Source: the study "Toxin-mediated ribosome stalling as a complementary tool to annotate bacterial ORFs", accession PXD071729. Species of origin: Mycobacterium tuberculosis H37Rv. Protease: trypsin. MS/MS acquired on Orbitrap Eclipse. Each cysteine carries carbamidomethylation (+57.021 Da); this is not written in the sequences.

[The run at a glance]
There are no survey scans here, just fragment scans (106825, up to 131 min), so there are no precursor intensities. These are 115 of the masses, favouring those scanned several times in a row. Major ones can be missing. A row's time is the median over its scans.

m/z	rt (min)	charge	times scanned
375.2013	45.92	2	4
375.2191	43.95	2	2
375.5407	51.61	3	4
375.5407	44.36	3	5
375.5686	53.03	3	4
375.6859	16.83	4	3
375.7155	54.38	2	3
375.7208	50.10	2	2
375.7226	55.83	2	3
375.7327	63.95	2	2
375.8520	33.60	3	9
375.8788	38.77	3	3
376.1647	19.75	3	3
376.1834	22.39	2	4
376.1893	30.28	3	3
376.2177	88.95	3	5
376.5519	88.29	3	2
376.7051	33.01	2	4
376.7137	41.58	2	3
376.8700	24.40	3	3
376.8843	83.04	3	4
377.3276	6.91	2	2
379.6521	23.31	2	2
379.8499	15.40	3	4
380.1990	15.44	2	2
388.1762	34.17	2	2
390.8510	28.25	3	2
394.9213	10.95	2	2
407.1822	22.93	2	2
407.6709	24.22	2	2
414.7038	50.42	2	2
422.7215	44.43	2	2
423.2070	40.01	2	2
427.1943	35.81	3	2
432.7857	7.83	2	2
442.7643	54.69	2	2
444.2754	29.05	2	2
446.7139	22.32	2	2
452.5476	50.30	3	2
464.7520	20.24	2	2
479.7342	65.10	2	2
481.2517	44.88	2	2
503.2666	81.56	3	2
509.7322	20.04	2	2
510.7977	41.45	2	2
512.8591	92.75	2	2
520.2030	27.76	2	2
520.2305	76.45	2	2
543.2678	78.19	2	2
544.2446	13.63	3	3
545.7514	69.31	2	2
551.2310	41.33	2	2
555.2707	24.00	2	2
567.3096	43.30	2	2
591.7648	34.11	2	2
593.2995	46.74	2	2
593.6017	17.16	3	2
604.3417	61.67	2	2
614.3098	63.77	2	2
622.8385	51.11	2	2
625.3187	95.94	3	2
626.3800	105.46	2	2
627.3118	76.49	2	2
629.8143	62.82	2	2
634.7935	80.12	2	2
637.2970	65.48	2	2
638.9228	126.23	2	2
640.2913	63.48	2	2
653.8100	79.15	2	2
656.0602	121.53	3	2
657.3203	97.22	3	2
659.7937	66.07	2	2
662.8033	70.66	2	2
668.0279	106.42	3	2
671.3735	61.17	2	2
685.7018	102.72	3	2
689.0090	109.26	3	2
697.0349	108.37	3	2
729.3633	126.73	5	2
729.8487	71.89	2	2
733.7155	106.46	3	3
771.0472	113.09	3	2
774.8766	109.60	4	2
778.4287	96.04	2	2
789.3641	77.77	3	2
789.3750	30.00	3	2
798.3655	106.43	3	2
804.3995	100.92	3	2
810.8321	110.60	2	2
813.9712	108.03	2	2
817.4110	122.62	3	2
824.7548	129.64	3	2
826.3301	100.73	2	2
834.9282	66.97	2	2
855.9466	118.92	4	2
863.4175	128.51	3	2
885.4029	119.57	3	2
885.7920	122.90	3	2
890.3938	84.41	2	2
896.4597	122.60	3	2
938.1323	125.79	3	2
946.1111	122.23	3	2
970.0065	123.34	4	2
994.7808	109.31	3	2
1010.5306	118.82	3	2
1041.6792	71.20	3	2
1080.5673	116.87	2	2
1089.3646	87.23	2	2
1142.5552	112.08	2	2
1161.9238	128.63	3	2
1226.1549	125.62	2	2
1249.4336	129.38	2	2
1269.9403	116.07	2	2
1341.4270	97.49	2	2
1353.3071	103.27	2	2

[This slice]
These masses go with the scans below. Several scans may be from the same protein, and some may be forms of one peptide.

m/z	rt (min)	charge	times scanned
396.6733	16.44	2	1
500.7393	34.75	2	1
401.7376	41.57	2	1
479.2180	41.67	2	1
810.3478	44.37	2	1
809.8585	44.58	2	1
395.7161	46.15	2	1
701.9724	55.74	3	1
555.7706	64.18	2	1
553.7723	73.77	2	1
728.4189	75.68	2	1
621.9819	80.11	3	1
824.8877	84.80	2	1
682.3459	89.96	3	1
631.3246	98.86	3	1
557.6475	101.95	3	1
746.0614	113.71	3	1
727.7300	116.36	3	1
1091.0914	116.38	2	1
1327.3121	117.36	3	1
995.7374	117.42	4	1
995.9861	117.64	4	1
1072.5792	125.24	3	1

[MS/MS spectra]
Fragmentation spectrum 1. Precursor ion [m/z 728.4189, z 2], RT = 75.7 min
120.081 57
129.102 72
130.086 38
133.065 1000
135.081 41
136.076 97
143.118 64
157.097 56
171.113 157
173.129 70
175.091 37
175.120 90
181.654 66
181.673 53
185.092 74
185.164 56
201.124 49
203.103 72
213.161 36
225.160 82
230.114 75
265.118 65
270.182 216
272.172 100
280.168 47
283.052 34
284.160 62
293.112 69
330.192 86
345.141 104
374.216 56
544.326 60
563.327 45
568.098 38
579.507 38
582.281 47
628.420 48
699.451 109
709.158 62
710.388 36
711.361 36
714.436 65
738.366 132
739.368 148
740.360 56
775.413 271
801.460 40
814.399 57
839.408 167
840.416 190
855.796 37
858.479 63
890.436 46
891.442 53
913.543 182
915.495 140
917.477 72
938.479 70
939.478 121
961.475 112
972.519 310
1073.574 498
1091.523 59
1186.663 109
Assignment: VAVITGGGSGIGLAAGR (prob. 0.99)
Peak labels: 143.118 is a2, 171.113 is b2, 175.120 is y1, 270.182 is b3, 374.216 is y4, 544.326 is y6, 714.436 is y8, 801.460 is y9, 858.479 is y10, 915.495 is y11, 972.519 is y12, 1073.574 is y13, 1186.663 is y14

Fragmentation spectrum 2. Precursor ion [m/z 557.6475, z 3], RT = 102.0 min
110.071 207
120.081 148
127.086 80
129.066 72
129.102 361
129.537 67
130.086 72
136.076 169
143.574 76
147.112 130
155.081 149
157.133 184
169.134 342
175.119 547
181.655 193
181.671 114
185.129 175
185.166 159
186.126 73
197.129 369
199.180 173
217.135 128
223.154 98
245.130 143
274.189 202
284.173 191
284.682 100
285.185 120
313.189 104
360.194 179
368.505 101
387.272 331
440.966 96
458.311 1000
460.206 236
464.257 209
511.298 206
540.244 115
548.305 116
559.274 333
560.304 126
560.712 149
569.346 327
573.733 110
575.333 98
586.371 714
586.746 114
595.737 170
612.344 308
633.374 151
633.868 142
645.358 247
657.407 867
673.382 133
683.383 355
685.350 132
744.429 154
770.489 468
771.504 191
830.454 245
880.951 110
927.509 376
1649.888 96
Assignment: VPVYTIAPFATGGLHK (prob. 0.99)
Peak labels: 110.071 is imm H, 120.081 is imm F, 129.102 is y1-H2O, 130.086 is y1-NH3, 136.076 is imm Y, 147.112 is y1, 169.134 is a2, 197.129 is b2, 284.173 is y2, 360.194 is int PVY, 464.257 is y9++, 511.298 is y5, 560.304 is b5, 612.344 is y6, 645.358 is int PVYTIA, 673.382 is b6, 683.383 is y7, 744.429 is b7, 830.454 is y8, 927.509 is y9

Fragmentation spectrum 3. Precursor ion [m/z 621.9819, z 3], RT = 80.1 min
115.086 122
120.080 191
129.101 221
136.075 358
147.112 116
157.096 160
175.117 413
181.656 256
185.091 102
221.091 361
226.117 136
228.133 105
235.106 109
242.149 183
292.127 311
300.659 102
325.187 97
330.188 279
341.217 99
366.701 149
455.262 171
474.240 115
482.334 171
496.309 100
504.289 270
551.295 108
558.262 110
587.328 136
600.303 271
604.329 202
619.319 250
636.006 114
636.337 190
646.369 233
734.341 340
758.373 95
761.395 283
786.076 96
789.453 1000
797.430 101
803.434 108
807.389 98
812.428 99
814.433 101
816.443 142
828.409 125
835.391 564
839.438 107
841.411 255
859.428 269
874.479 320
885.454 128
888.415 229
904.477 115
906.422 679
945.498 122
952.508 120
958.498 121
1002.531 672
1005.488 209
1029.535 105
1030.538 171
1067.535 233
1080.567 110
Assignment: KPLASCTTVATDDMVVR (prob. 0.99)
Peak labels: 175.117 is y1, 504.289 is y4, 619.319 is y5, 734.341 is y6, 758.373 is b7, 835.391 is y7, 841.411 is b8-H2O, 859.428 is b8, 888.415 is y8-H2O, 906.422 is y8, 958.498 is b9, 1005.488 is y9, 1029.535 is b10
Likely co-fragmented peptide: AAVGALDGSLLEK (2+, m/z 622.35): 147.112 is y1, 242.149 is b3, 646.369 is y6, 761.395 is y7, 874.479 is y8, 1002.531 is y10

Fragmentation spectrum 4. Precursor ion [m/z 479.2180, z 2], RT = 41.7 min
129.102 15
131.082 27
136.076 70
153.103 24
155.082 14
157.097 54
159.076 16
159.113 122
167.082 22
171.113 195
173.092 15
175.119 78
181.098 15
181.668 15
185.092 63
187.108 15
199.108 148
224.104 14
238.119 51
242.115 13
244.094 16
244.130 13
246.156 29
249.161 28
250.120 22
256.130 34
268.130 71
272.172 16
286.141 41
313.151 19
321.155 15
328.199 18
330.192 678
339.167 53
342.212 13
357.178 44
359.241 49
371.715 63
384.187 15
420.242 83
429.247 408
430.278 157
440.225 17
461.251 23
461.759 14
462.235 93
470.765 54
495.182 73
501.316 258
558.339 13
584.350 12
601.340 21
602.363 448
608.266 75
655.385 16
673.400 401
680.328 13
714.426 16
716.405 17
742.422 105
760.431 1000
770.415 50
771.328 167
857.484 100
Assignment: SVYLCCR (prob. 0.90)
Peak labels: 136.076 is imm Y, 159.113 is a2, 175.119 is y1, 187.108 is b2, 495.182 is y3, 608.266 is y4, 771.328 is y5
Likely co-fragmented peptide: TPSATAALAR (2+, m/z 479.77): 199.108 is b2, 246.156 is y2, 286.141 is b3, 357.178 is b4, 359.241 is y3, 430.278 is y4, 501.316 is y5, 602.363 is y6, 673.400 is y7, 760.431 is y8, 857.484 is y9

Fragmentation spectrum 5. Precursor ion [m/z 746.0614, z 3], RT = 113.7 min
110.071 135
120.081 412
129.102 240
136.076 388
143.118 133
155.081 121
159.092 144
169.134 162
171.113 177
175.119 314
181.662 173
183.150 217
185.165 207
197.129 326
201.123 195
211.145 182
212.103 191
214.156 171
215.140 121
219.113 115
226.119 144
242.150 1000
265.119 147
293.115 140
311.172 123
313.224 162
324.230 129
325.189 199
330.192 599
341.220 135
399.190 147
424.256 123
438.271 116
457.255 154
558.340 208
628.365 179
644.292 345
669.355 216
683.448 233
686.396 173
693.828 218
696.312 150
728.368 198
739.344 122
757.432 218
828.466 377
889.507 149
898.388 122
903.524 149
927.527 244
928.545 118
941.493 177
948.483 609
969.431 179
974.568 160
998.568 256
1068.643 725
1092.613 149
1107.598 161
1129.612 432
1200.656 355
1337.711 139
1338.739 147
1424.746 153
Assignment: GALVPTSWSHAMAVAAQGLAAAR (prob. 0.99)
Peak labels: 110.071 is imm H, 159.092 is imm W, 175.119 is y1, 214.156 is a3, 242.150 is b3, 313.224 is a4, 341.220 is b4, 438.271 is b5, 558.340 is y6, 669.355 is y14++, 686.396 is y7, 696.312 is int PTSWSH, 757.432 is y8, 828.466 is y9, 927.527 is y10, 948.483 is y19++, 998.568 is y11, 1129.612 is y12, 1200.656 is y13, 1337.711 is y14, 1424.746 is y15

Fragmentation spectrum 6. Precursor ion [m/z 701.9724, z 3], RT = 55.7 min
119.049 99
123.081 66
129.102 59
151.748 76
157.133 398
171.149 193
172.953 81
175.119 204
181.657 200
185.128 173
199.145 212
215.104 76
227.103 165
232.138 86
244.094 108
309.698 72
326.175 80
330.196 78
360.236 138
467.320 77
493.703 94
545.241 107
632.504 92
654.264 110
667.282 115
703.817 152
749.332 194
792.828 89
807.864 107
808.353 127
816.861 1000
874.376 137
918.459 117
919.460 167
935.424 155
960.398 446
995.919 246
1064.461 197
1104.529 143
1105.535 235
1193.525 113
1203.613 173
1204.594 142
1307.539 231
Assignment: LAGDDPEVNEEWNCDKGR (prob. 0.99)
Peak labels: 157.133 is a2, 175.119 is y1, 185.128 is b2, 227.103 is int PE, 232.138 is y2, 244.094 is int NE, 360.236 is y3, 654.264 is y10++, 703.817 is y11++, 749.332 is y6, 807.864 is y13-H2O++, 808.353 is y13-NH3++, 816.861 is y13++, 874.376 is y14++, 935.424 is y7, 960.398 is y16++, 995.919 is y17++, 1064.461 is y8, 1307.539 is y10

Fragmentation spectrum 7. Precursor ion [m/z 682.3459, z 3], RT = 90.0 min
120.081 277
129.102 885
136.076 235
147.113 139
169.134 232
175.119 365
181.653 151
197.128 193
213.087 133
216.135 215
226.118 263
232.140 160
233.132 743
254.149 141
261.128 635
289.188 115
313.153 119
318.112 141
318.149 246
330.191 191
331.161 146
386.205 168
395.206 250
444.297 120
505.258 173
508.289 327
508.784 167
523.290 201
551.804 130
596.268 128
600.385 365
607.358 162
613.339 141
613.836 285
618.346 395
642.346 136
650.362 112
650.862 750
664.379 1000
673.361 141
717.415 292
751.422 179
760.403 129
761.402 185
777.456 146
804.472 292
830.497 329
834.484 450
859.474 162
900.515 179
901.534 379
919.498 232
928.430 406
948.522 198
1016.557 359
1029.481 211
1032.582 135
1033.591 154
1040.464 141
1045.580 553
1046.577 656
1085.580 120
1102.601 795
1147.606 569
Assignment: ASMQRPAADTPDGFGVAVVR (prob. 0.90)
Peak labels: 120.081 is imm F, 175.119 is y1, 444.297 is y4, 508.784 is y10++, 600.385 is y6, 804.472 is y8, 919.498 is y9, 928.430 is b9, 1016.557 is y10, 1029.481 is b10

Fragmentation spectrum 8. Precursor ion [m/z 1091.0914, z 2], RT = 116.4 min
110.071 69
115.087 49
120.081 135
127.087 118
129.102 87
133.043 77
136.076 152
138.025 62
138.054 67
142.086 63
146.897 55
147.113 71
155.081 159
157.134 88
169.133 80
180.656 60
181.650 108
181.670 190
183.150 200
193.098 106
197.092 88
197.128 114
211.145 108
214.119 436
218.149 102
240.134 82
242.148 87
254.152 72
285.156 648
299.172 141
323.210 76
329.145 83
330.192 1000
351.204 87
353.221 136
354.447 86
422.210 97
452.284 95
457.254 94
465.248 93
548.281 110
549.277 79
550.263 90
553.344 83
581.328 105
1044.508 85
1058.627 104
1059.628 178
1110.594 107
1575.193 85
Assignment: VNALCPGPVNTPLLQELFAK (prob. 0.90)
Peak labels: 120.081 is imm F, 129.102 is y1-H2O, 133.043 is imm C(cam), 147.113 is y1, 197.092 is b2-NH3, 214.119 is b2, 218.149 is y2, 254.152 is int GPV, 285.156 is b3, 299.172 is int NAL, 351.204 is int PGPV, 452.284 is int PLLQ, 465.248 is int PGPVN, 581.328 is int PLLQE, 1058.627 is y9

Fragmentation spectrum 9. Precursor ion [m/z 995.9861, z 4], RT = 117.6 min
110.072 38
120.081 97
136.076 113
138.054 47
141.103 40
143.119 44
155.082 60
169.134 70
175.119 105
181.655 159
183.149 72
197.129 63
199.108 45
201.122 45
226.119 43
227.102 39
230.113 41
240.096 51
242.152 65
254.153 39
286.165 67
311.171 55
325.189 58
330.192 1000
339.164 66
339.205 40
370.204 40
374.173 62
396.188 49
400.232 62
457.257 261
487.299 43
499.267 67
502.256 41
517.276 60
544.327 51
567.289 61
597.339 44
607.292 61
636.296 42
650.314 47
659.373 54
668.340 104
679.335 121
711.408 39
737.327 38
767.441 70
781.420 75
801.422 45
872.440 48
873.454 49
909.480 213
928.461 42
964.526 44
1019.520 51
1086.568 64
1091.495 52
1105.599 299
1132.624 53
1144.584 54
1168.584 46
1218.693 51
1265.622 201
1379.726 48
Assignment: GALQQVGIYADEPFESYFSGNTVQICPVGALTGTAYR isolated at M+1 (prob. 0.90)
Peak labels: 120.081 is imm F, 136.076 is imm Y, 175.119 is y1, 230.113 is int GTA, 242.152 is b3, 325.189 is int PVGA, 370.204 is b4, 374.173 is int EPF, 567.289 is y5, 597.339 is b6, 668.340 is y6, 767.441 is b8, 781.420 is y7, 909.480 is y9, 1105.599 is y11, 1265.622 is y12

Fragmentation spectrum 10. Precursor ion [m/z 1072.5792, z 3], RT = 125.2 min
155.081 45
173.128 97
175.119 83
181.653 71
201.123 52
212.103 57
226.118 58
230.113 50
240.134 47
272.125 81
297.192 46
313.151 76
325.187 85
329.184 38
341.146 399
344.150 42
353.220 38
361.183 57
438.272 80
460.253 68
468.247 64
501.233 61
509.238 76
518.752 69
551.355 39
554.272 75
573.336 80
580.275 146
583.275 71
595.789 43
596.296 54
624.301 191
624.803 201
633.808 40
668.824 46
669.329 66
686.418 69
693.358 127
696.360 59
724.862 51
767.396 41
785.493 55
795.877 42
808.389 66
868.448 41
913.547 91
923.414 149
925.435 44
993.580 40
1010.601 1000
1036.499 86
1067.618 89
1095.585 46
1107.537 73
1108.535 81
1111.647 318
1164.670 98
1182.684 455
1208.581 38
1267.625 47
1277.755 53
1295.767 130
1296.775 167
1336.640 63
Assignment: TVPGGEPAALDDLATGAVGDLLATPGAVIIVGER (prob. 0.90)
Peak labels: 155.081 is int PG, 173.128 is a2, 175.119 is y1, 201.123 is b2, 212.103 is int PGG, 226.118 is int PGA, 230.113 is int ATG, 240.134 is int PAA, 272.125 is int VGD, 325.187 is int PGAV, 329.184 is int TGAV, 341.146 is int PGGE, 353.220 is int PAAL, 361.183 is y3, 438.272 is int PGAVI, 460.253 is y4, 468.247 is int PAALD, 509.238 is int PGGEPA, 551.355 is int PGAVII, 573.336 is y5, 583.275 is int PAALDD, 686.418 is y6, 785.493 is y7, 913.547 is y9, 993.580 is y10-NH3, 1010.601 is y10, 1111.647 is y11, 1164.670 is y12-H2O, 1182.684 is y12, 1277.755 is y13-H2O, 1295.767 is y13, 1296.775 is y13 13C

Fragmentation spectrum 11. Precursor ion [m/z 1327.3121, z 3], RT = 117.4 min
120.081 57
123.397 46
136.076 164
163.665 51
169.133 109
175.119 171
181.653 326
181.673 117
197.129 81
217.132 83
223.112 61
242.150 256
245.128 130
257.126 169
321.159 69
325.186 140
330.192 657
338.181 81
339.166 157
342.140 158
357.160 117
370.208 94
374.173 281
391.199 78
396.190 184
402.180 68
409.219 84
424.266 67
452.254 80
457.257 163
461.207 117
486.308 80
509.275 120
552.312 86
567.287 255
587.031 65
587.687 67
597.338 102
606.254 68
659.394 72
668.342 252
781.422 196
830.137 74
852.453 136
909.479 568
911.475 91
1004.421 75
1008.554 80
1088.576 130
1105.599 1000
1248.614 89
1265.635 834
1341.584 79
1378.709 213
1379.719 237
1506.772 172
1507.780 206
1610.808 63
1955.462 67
Assignment: GALQQVGIYADEPFESYFSGNTVQICPVGALTGTAYR (prob. 0.90)
Peak labels: 120.081 is imm F, 136.076 is imm Y, 169.133 is int PV-CO, 175.119 is y1, 197.129 is int PV, 217.132 is int PF-CO, 242.150 is b3, 245.128 is int PF, 257.126 is int QQ, 321.159 is y2-NH3, 325.186 is int PVGA, 338.181 is y2, 357.160 is int CPV, 370.208 is b4, 374.173 is int EPF, 402.180 is int QIC, 409.219 is y3, 567.287 is y5, 597.338 is b6, 668.342 is y6, 781.422 is y7, 852.453 is y8, 909.479 is y9, 1008.554 is y10, 1088.576 is y11-NH3, 1105.599 is y11, 1248.614 is y12-NH3, 1265.635 is y12, 1378.709 is y13, 1379.719 is y13 13C, 1506.772 is y14, 1507.780 is y14 13C

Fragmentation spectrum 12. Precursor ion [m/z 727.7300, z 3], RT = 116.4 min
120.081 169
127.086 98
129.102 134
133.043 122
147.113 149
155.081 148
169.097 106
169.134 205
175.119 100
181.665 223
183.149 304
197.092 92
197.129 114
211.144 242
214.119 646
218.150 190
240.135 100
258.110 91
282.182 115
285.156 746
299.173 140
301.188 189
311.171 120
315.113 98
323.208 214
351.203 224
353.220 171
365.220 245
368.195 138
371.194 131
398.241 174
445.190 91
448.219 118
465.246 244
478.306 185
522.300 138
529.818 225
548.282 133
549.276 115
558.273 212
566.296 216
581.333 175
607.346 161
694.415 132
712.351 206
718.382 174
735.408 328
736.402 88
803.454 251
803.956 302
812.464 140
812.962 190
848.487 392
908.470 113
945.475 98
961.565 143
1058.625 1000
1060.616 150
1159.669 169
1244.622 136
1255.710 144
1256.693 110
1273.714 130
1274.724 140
Same neutral mass as scan 8, at another charge and at about the same time. The peaks in common include that scan's b2, b3, y1, y2 and y9.
Assignment: VNALCPGPVNTPLLQELFAK (prob. 0.99)
Peak labels: 120.081 is imm F, 127.086 is int PG-CO, 129.102 is y1-H2O, 133.043 is imm C(cam), 147.113 is y1, 155.081 is int PG, 169.134 is int PV-CO, 183.149 is int PL-CO, 197.092 is b2-NH3, 197.129 is int PV, 211.144 is int PL, 214.119 is b2, 218.150 is y2, 258.110 is int QE, 285.156 is b3, 299.173 is int NAL, 311.171 is int PVN, 315.113 is int CPG, 351.203 is int PGPV, 365.220 is y3, 368.195 is int GPVN, 371.194 is int LQE, 398.241 is b4, 465.246 is int PGPVN, 478.306 is y4, 529.818 is y9++, 558.273 is b5, 566.296 is int PGPVNT, 581.333 is int PLLQE, 607.346 is y5, 694.415 is int PLLQEL, 712.351 is b7, 718.382 is y6-NH3, 735.408 is y6, 803.454 is y15-H2O++, 803.956 is y15-NH3++, 812.464 is y15++, 812.962 is y15++ 13C, 848.487 is y7, 908.470 is b9, 961.565 is y8, 1058.625 is y9, 1159.669 is y10, 1255.710 is y11-H2O, 1256.693 is y11-NH3, 1273.714 is y11, 1274.724 is y11 13C

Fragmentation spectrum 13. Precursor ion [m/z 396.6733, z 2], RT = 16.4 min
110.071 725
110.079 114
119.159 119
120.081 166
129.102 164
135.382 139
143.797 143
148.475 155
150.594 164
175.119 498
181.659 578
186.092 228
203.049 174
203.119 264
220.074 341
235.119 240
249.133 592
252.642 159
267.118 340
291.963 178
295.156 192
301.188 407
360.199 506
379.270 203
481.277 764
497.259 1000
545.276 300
Assignment: CSPM[+15.9949]GPK (prob. 0.90)
Peak labels: 129.102 is y1-H2O, 220.074 is a2, 301.188 is y3, 481.277 is y5-CH4SO, 545.276 is y5

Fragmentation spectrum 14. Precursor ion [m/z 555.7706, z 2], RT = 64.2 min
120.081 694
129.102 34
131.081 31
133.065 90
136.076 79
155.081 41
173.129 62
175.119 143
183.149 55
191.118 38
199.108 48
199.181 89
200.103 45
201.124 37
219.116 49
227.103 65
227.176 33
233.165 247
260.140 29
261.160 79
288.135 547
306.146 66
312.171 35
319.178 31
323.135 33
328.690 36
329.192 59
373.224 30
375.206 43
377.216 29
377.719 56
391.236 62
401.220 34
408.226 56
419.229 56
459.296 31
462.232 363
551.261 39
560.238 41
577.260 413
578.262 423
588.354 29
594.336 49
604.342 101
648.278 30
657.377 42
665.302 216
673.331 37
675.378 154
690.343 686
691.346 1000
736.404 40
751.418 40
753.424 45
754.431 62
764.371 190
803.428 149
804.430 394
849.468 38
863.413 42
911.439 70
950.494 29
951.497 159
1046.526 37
Assignment: AGAFVNW[+3.9949]EGR (prob. 0.70) / anything else (prob. 0.30)
Peak labels: 120.081 is imm F, 175.119 is y1, 200.103 is b3, 551.261 is y4, 648.278 is y5-NH3, 665.302 is y5, 764.371 is y6, 911.439 is y7

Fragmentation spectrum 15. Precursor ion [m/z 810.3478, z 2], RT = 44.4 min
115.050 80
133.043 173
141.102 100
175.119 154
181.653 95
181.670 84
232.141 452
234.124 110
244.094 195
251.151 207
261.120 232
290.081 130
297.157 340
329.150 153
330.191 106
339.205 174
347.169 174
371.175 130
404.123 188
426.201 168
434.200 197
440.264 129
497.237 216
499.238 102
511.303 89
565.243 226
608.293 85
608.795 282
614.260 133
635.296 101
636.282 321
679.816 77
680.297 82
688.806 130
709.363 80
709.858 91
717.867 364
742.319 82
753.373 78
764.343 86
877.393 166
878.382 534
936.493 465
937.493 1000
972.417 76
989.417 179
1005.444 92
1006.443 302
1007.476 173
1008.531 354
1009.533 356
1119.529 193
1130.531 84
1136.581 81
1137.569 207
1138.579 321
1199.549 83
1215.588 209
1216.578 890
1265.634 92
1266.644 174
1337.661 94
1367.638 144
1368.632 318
Assignment: GGECPLQNQAMSN[+0.9840]GR (prob. 0.99)
Peak labels: 115.050 is b2, 133.043 is imm C(cam), 175.119 is y1, 232.141 is y2, 244.094 is b3, 339.205 is int PLQ, 347.169 is y3, 371.175 is int CPL, 404.123 is b4, 434.200 is y4, 499.238 is int CPLQ, 565.243 is y5, 608.795 is y11++, 614.260 is b6, 636.282 is y6, 680.297 is y12-NH3++, 688.806 is y12++, 742.319 is b7, 764.343 is y7, 878.382 is y8, 989.417 is y9-NH3, 1006.443 is y9, 1119.529 is y10, 1199.549 is y11-NH3, 1216.578 is y11

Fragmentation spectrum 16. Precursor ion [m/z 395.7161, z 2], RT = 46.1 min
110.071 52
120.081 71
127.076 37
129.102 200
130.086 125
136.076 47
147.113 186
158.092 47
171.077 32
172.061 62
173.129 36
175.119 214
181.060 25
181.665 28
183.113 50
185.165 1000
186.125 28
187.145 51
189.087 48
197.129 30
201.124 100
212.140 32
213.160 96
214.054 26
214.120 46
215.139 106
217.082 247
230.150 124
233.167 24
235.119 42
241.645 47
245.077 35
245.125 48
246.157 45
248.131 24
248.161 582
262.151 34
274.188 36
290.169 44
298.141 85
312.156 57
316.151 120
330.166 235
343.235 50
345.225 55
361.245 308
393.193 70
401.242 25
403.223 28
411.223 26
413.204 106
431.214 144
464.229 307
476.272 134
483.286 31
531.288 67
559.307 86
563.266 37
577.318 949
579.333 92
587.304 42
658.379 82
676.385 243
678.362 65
Assignment: GGVLAMSR (prob. 0.99)
Peak labels: 158.092 is y1-NH3, 175.119 is y1, 186.125 is a3, 214.120 is b3, 245.125 is y2-NH3, 262.151 is y2, 393.193 is y3, 464.229 is y4, 559.307 is y5-H2O, 577.318 is y5, 658.379 is y6-H2O, 676.385 is y6

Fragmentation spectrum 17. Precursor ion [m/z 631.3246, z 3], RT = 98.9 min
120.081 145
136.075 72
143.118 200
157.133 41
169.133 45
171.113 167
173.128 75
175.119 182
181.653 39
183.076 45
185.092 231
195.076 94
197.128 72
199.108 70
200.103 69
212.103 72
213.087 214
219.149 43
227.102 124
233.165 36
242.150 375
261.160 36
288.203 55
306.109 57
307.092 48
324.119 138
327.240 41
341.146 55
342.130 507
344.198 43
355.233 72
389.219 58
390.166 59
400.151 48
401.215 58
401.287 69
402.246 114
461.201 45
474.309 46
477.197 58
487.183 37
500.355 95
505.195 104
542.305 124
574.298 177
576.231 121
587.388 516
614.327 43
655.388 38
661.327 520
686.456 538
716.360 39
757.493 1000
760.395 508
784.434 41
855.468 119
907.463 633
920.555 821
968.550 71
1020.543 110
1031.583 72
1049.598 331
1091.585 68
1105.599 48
Assignment: AQVCAAWHIAELPAAAGR (prob. 0.90)
Peak labels: 175.119 is y1, 183.076 is b2-NH3, 200.103 is b2, 542.305 is y6, 655.388 is y7, 784.434 is y8, 855.468 is y9, 968.550 is y10
Likely co-fragmented peptide: GLALFVSGDNLR (2+, m/z 631.35): 171.113 is b2, 242.150 is b3, 288.203 is y2, 355.233 is b4, 402.246 is y3, 661.327 is y6, 760.395 is y7, 907.463 is y8, 1020.543 is y9, 1091.585 is y10

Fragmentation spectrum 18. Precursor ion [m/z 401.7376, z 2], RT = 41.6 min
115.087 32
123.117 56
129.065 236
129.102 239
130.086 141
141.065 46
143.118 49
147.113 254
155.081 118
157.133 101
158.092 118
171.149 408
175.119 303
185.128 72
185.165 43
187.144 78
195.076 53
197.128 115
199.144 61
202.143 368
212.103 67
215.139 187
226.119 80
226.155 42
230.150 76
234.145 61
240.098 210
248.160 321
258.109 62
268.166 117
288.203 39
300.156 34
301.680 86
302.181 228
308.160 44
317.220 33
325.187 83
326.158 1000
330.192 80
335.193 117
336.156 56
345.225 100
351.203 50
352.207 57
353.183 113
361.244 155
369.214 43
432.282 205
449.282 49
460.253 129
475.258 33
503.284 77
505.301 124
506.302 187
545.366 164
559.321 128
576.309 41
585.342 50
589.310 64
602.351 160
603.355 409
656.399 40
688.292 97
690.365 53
Assignment: EQLALTK (prob. 0.99)
Peak labels: 129.102 is y1-H2O, 130.086 is y1-NH3, 147.113 is y1, 230.150 is y2-H2O, 240.098 is b2-H2O, 248.160 is y2, 258.109 is b2, 353.183 is b3-H2O, 361.244 is y3, 432.282 is y4, 545.366 is y5, 656.399 is y6-NH3

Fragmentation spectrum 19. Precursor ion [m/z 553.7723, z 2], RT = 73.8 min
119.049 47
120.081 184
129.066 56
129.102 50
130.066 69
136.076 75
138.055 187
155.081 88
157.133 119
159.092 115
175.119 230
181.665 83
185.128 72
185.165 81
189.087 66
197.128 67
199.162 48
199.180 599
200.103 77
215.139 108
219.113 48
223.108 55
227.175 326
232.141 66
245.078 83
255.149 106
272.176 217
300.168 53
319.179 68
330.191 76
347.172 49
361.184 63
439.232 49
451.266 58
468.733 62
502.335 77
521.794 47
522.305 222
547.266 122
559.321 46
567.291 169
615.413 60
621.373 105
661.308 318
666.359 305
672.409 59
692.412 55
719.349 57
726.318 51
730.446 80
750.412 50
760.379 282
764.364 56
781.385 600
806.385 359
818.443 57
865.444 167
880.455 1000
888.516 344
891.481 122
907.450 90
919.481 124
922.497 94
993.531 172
Assignment: AGAFVNWEGR (prob. 0.99)
Peak labels: 120.081 is imm F, 129.066 is b2, 159.092 is imm W, 175.119 is y1, 200.103 is b3, 232.141 is y2, 319.179 is a4, 347.172 is b4, 361.184 is y3, 547.266 is y4, 661.308 is y5, 760.379 is y6, 907.450 is y7
Likely co-fragmented peptide: LLVDVQYTR (2+, m/z 553.81): 227.175 is b2, 439.232 is y3, 567.291 is y4, 666.359 is y5, 781.385 is y6, 880.455 is y7

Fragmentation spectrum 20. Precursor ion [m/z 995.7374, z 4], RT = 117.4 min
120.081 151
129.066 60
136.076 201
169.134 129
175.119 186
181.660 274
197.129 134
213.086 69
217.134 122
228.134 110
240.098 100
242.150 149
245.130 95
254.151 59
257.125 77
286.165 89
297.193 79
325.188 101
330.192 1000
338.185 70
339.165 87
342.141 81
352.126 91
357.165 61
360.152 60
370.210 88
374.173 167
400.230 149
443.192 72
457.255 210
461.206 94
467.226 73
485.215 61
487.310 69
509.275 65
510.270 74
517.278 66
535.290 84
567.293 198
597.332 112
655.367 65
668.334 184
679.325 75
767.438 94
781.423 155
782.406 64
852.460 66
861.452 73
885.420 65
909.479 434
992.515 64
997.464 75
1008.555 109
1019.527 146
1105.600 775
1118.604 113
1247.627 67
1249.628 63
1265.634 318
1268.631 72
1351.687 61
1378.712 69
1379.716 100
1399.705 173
The same neutral mass as scan 11, at another charge and at about the same time. The peaks in common include scan 11's y6, y7, y8, y9, y10, y11, y12 and y13.
Assignment: GALQQVGIYADEPFESYFSGNTVQICPVGALTGTAYR (prob. 0.90)
Peak labels: 120.081 is imm F, 129.066 is b2, 136.076 is imm Y, 169.134 is int PV-CO, 175.119 is y1, 197.129 is int PV, 217.134 is int PF-CO, 228.134 is int QV, 242.150 is b3, 245.130 is int PF, 254.151 is int PVG, 257.125 is int QQ, 325.188 is int PVGA, 338.185 is y2, 360.152 is int SGNT, 370.210 is b4, 374.173 is int EPF, 461.206 is int PFES, 510.270 is y4, 567.293 is y5, 597.332 is b6, 668.334 is y6, 767.438 is b8, 781.423 is y7, 852.460 is y8, 909.479 is y9, 1008.555 is y10, 1105.600 is y11, 1247.627 is y12-H2O, 1265.634 is y12, 1378.712 is y13, 1379.716 is y13 13C

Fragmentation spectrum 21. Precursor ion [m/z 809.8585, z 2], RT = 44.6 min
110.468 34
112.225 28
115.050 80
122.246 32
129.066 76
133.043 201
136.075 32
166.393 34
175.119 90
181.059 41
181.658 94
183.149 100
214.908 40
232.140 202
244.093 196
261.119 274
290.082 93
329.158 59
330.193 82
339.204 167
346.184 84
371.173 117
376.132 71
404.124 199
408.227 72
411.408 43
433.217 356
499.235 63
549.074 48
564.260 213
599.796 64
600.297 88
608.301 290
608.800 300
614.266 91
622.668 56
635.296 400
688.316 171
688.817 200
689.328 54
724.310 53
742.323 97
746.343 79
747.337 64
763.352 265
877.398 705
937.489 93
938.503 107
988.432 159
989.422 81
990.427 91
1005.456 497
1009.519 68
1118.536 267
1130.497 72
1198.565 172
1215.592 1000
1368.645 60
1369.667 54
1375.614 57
Against scan 15, this peptide measures about 0.98 Da lighter. The peaks in common include that scan's b2, b3, b4, b6, b7, y1 and y2. Moved by the same mass: that scan's y3 to 346.184, y4 to 433.217, y5 to 564.260, y6 to 635.296, y7 to 763.352.
Assignment: GGECPLQNQAMSNGR (prob. 0.99)
Peak labels: 115.050 is b2, 133.043 is imm C(cam), 175.119 is y1, 232.140 is y2, 244.093 is b3, 290.082 is int EC, 329.158 is y3-NH3, 339.204 is int PLQ, 346.184 is y3, 371.173 is int CPL, 376.132 is a4, 404.124 is b4, 433.217 is y4, 499.235 is int CPLQ, 564.260 is y5, 608.301 is y11++, 608.800 is y11++ 13C, 614.266 is b6, 635.296 is y6, 688.316 is y12++, 688.817 is y12++ 13C, 724.310 is b7-H2O, 742.323 is b7, 763.352 is y7, 877.398 is y8, 988.432 is y9-NH3, 1005.456 is y9, 1118.536 is y10, 1198.565 is y11-NH3, 1215.592 is y11, 1375.614 is y12

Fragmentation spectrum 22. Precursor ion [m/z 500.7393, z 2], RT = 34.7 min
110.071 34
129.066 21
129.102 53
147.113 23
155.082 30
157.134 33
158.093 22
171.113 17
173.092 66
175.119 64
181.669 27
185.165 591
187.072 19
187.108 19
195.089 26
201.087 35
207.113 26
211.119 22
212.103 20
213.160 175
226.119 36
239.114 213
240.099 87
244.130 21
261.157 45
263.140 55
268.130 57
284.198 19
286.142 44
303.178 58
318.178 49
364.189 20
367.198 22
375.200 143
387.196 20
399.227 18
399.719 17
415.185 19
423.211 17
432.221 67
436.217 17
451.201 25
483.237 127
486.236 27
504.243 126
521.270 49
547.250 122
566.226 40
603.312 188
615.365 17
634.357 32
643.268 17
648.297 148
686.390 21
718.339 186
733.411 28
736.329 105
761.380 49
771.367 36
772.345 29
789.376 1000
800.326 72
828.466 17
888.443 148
Assignment: not identified
Seems to contain ions of: LVADVEGGNK (2+, m/z 501.27): 147.113 is y1, 213.160 is b2, 261.157 is y2, 284.198 is b3, 318.178 is y3, 375.200 is y4, 399.227 is b4, 504.243 is y5, 603.312 is y6, 718.339 is y7, 789.376 is y8, 888.443 is y9

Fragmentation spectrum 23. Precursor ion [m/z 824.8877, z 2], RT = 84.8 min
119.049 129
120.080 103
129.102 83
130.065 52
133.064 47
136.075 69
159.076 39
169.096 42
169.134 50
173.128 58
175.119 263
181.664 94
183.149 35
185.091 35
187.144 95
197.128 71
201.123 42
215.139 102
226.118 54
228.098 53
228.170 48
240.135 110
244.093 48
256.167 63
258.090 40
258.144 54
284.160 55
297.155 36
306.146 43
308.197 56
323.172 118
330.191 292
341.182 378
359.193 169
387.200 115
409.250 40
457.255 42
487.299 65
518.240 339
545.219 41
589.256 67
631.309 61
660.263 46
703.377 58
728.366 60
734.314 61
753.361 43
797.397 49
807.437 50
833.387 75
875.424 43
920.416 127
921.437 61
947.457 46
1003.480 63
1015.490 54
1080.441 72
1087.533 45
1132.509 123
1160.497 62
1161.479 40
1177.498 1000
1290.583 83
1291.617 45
Assignment: GSITLPCSVTDMPDR (prob. 0.99)
Peak labels: 173.128 is int SI-CO, 175.119 is y1, 187.144 is int IT-CO, 197.128 is int IT-H2O, 201.123 is int SI, 215.139 is int IT, 240.135 is b3-H2O, 258.090 is int PC, 258.144 is b3, 341.182 is b4-H2O, 359.193 is b4, 387.200 is y3, 518.240 is y4, 589.256 is y10++, 660.263 is int PCSVTD, 734.314 is y6, 833.387 is y7, 920.416 is y8, 1080.441 is y9, 1177.498 is y10, 1290.583 is y11

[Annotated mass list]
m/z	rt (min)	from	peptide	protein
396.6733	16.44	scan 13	CSPM[+15.9949]GPK	Rv3753c
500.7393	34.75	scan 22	unlabelled	-
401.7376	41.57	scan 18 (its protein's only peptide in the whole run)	EQLALTK	rplY (rests on one peptide)
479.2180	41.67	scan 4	SVYLCCR	Probable short-chain type dehydrogenase/reductase (I6Y1W3)
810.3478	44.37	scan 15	GGECPLQNQAMSN[+0.9840]GR	nuoG
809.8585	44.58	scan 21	GGECPLQNQAMSNGR	nuoG
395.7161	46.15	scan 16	GGVLAMSR	Probable short-chain type dehydrogenase/reductase (I6Y1W3)
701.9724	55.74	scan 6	LAGDDPEVNEEWNCDKGR	nuoG
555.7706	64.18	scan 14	AGAFVNW[+3.9949]EGR (uncertain)	nuoG, if the peptide is right
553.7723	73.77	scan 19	AGAFVNWEGR	nuoG
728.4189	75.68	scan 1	VAVITGGGSGIGLAAGR	Probable short-chain type dehydrogenase/reductase (I6Y1W3)
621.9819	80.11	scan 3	KPLASCTTVATDDMVVR	nuoG
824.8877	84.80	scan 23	GSITLPCSVTDMPDR	nuoG
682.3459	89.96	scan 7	ASMQRPAADTPDGFGVAVVR	Rv3753c
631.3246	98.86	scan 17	AQVCAAWHIAELPAAAGR	nuoG
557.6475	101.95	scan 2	VPVYTIAPFATGGLHK	nuoG
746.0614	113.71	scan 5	GALVPTSWSHAMAVAAQGLAAAR	nuoG
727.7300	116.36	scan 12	VNALCPGPVNTPLLQELFAK	Probable short-chain type dehydrogenase/reductase (I6Y1W3)
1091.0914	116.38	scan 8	VNALCPGPVNTPLLQELFAK	Probable short-chain type dehydrogenase/reductase (I6Y1W3)
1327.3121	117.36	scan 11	GALQQVGIYADEPFESYFSGNTVQICPVGALTGTAYR	nuoG
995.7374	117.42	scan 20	GALQQVGIYADEPFESYFSGNTVQICPVGALTGTAYR	nuoG
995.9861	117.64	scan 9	GALQQVGIYADEPFESYFSGNTVQICPVGALTGTAYR isolated at M+1	nuoG
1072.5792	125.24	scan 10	TVPGGEPAALDDLATGAVGDLLATPGAVIIVGER	nuoG

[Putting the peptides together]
- Scans 1, 4, 8, 12 and 16: 4 peptides of Probable short-chain type dehydrogenase/reductase (Rv2857c, I6Y1W3). These scans cover residues 12-28, 118-124, 162-169 and 182-201 of its 258 residues.
- Scans 2, 3, 5, 6, 9, 10, 11, 15, 17, 19, 20, 21 and 23: 10 peptides of NADH-quinone oxidoreductase subunit G (nuoG, P9WIV9). These scans cover residues 72-88, 121-135, 189-225, 262-279, 304-326, 422-437, 445-478, 535-552, 622-631 and 761-775 of its 806 residues. Scan 14 may belong here too.
- Scans 7 and 13: 2 peptides of Protein Rv3753c (Rv3753c, O69720). These scans cover residues 6-25 and 32-38 of its 173 residues.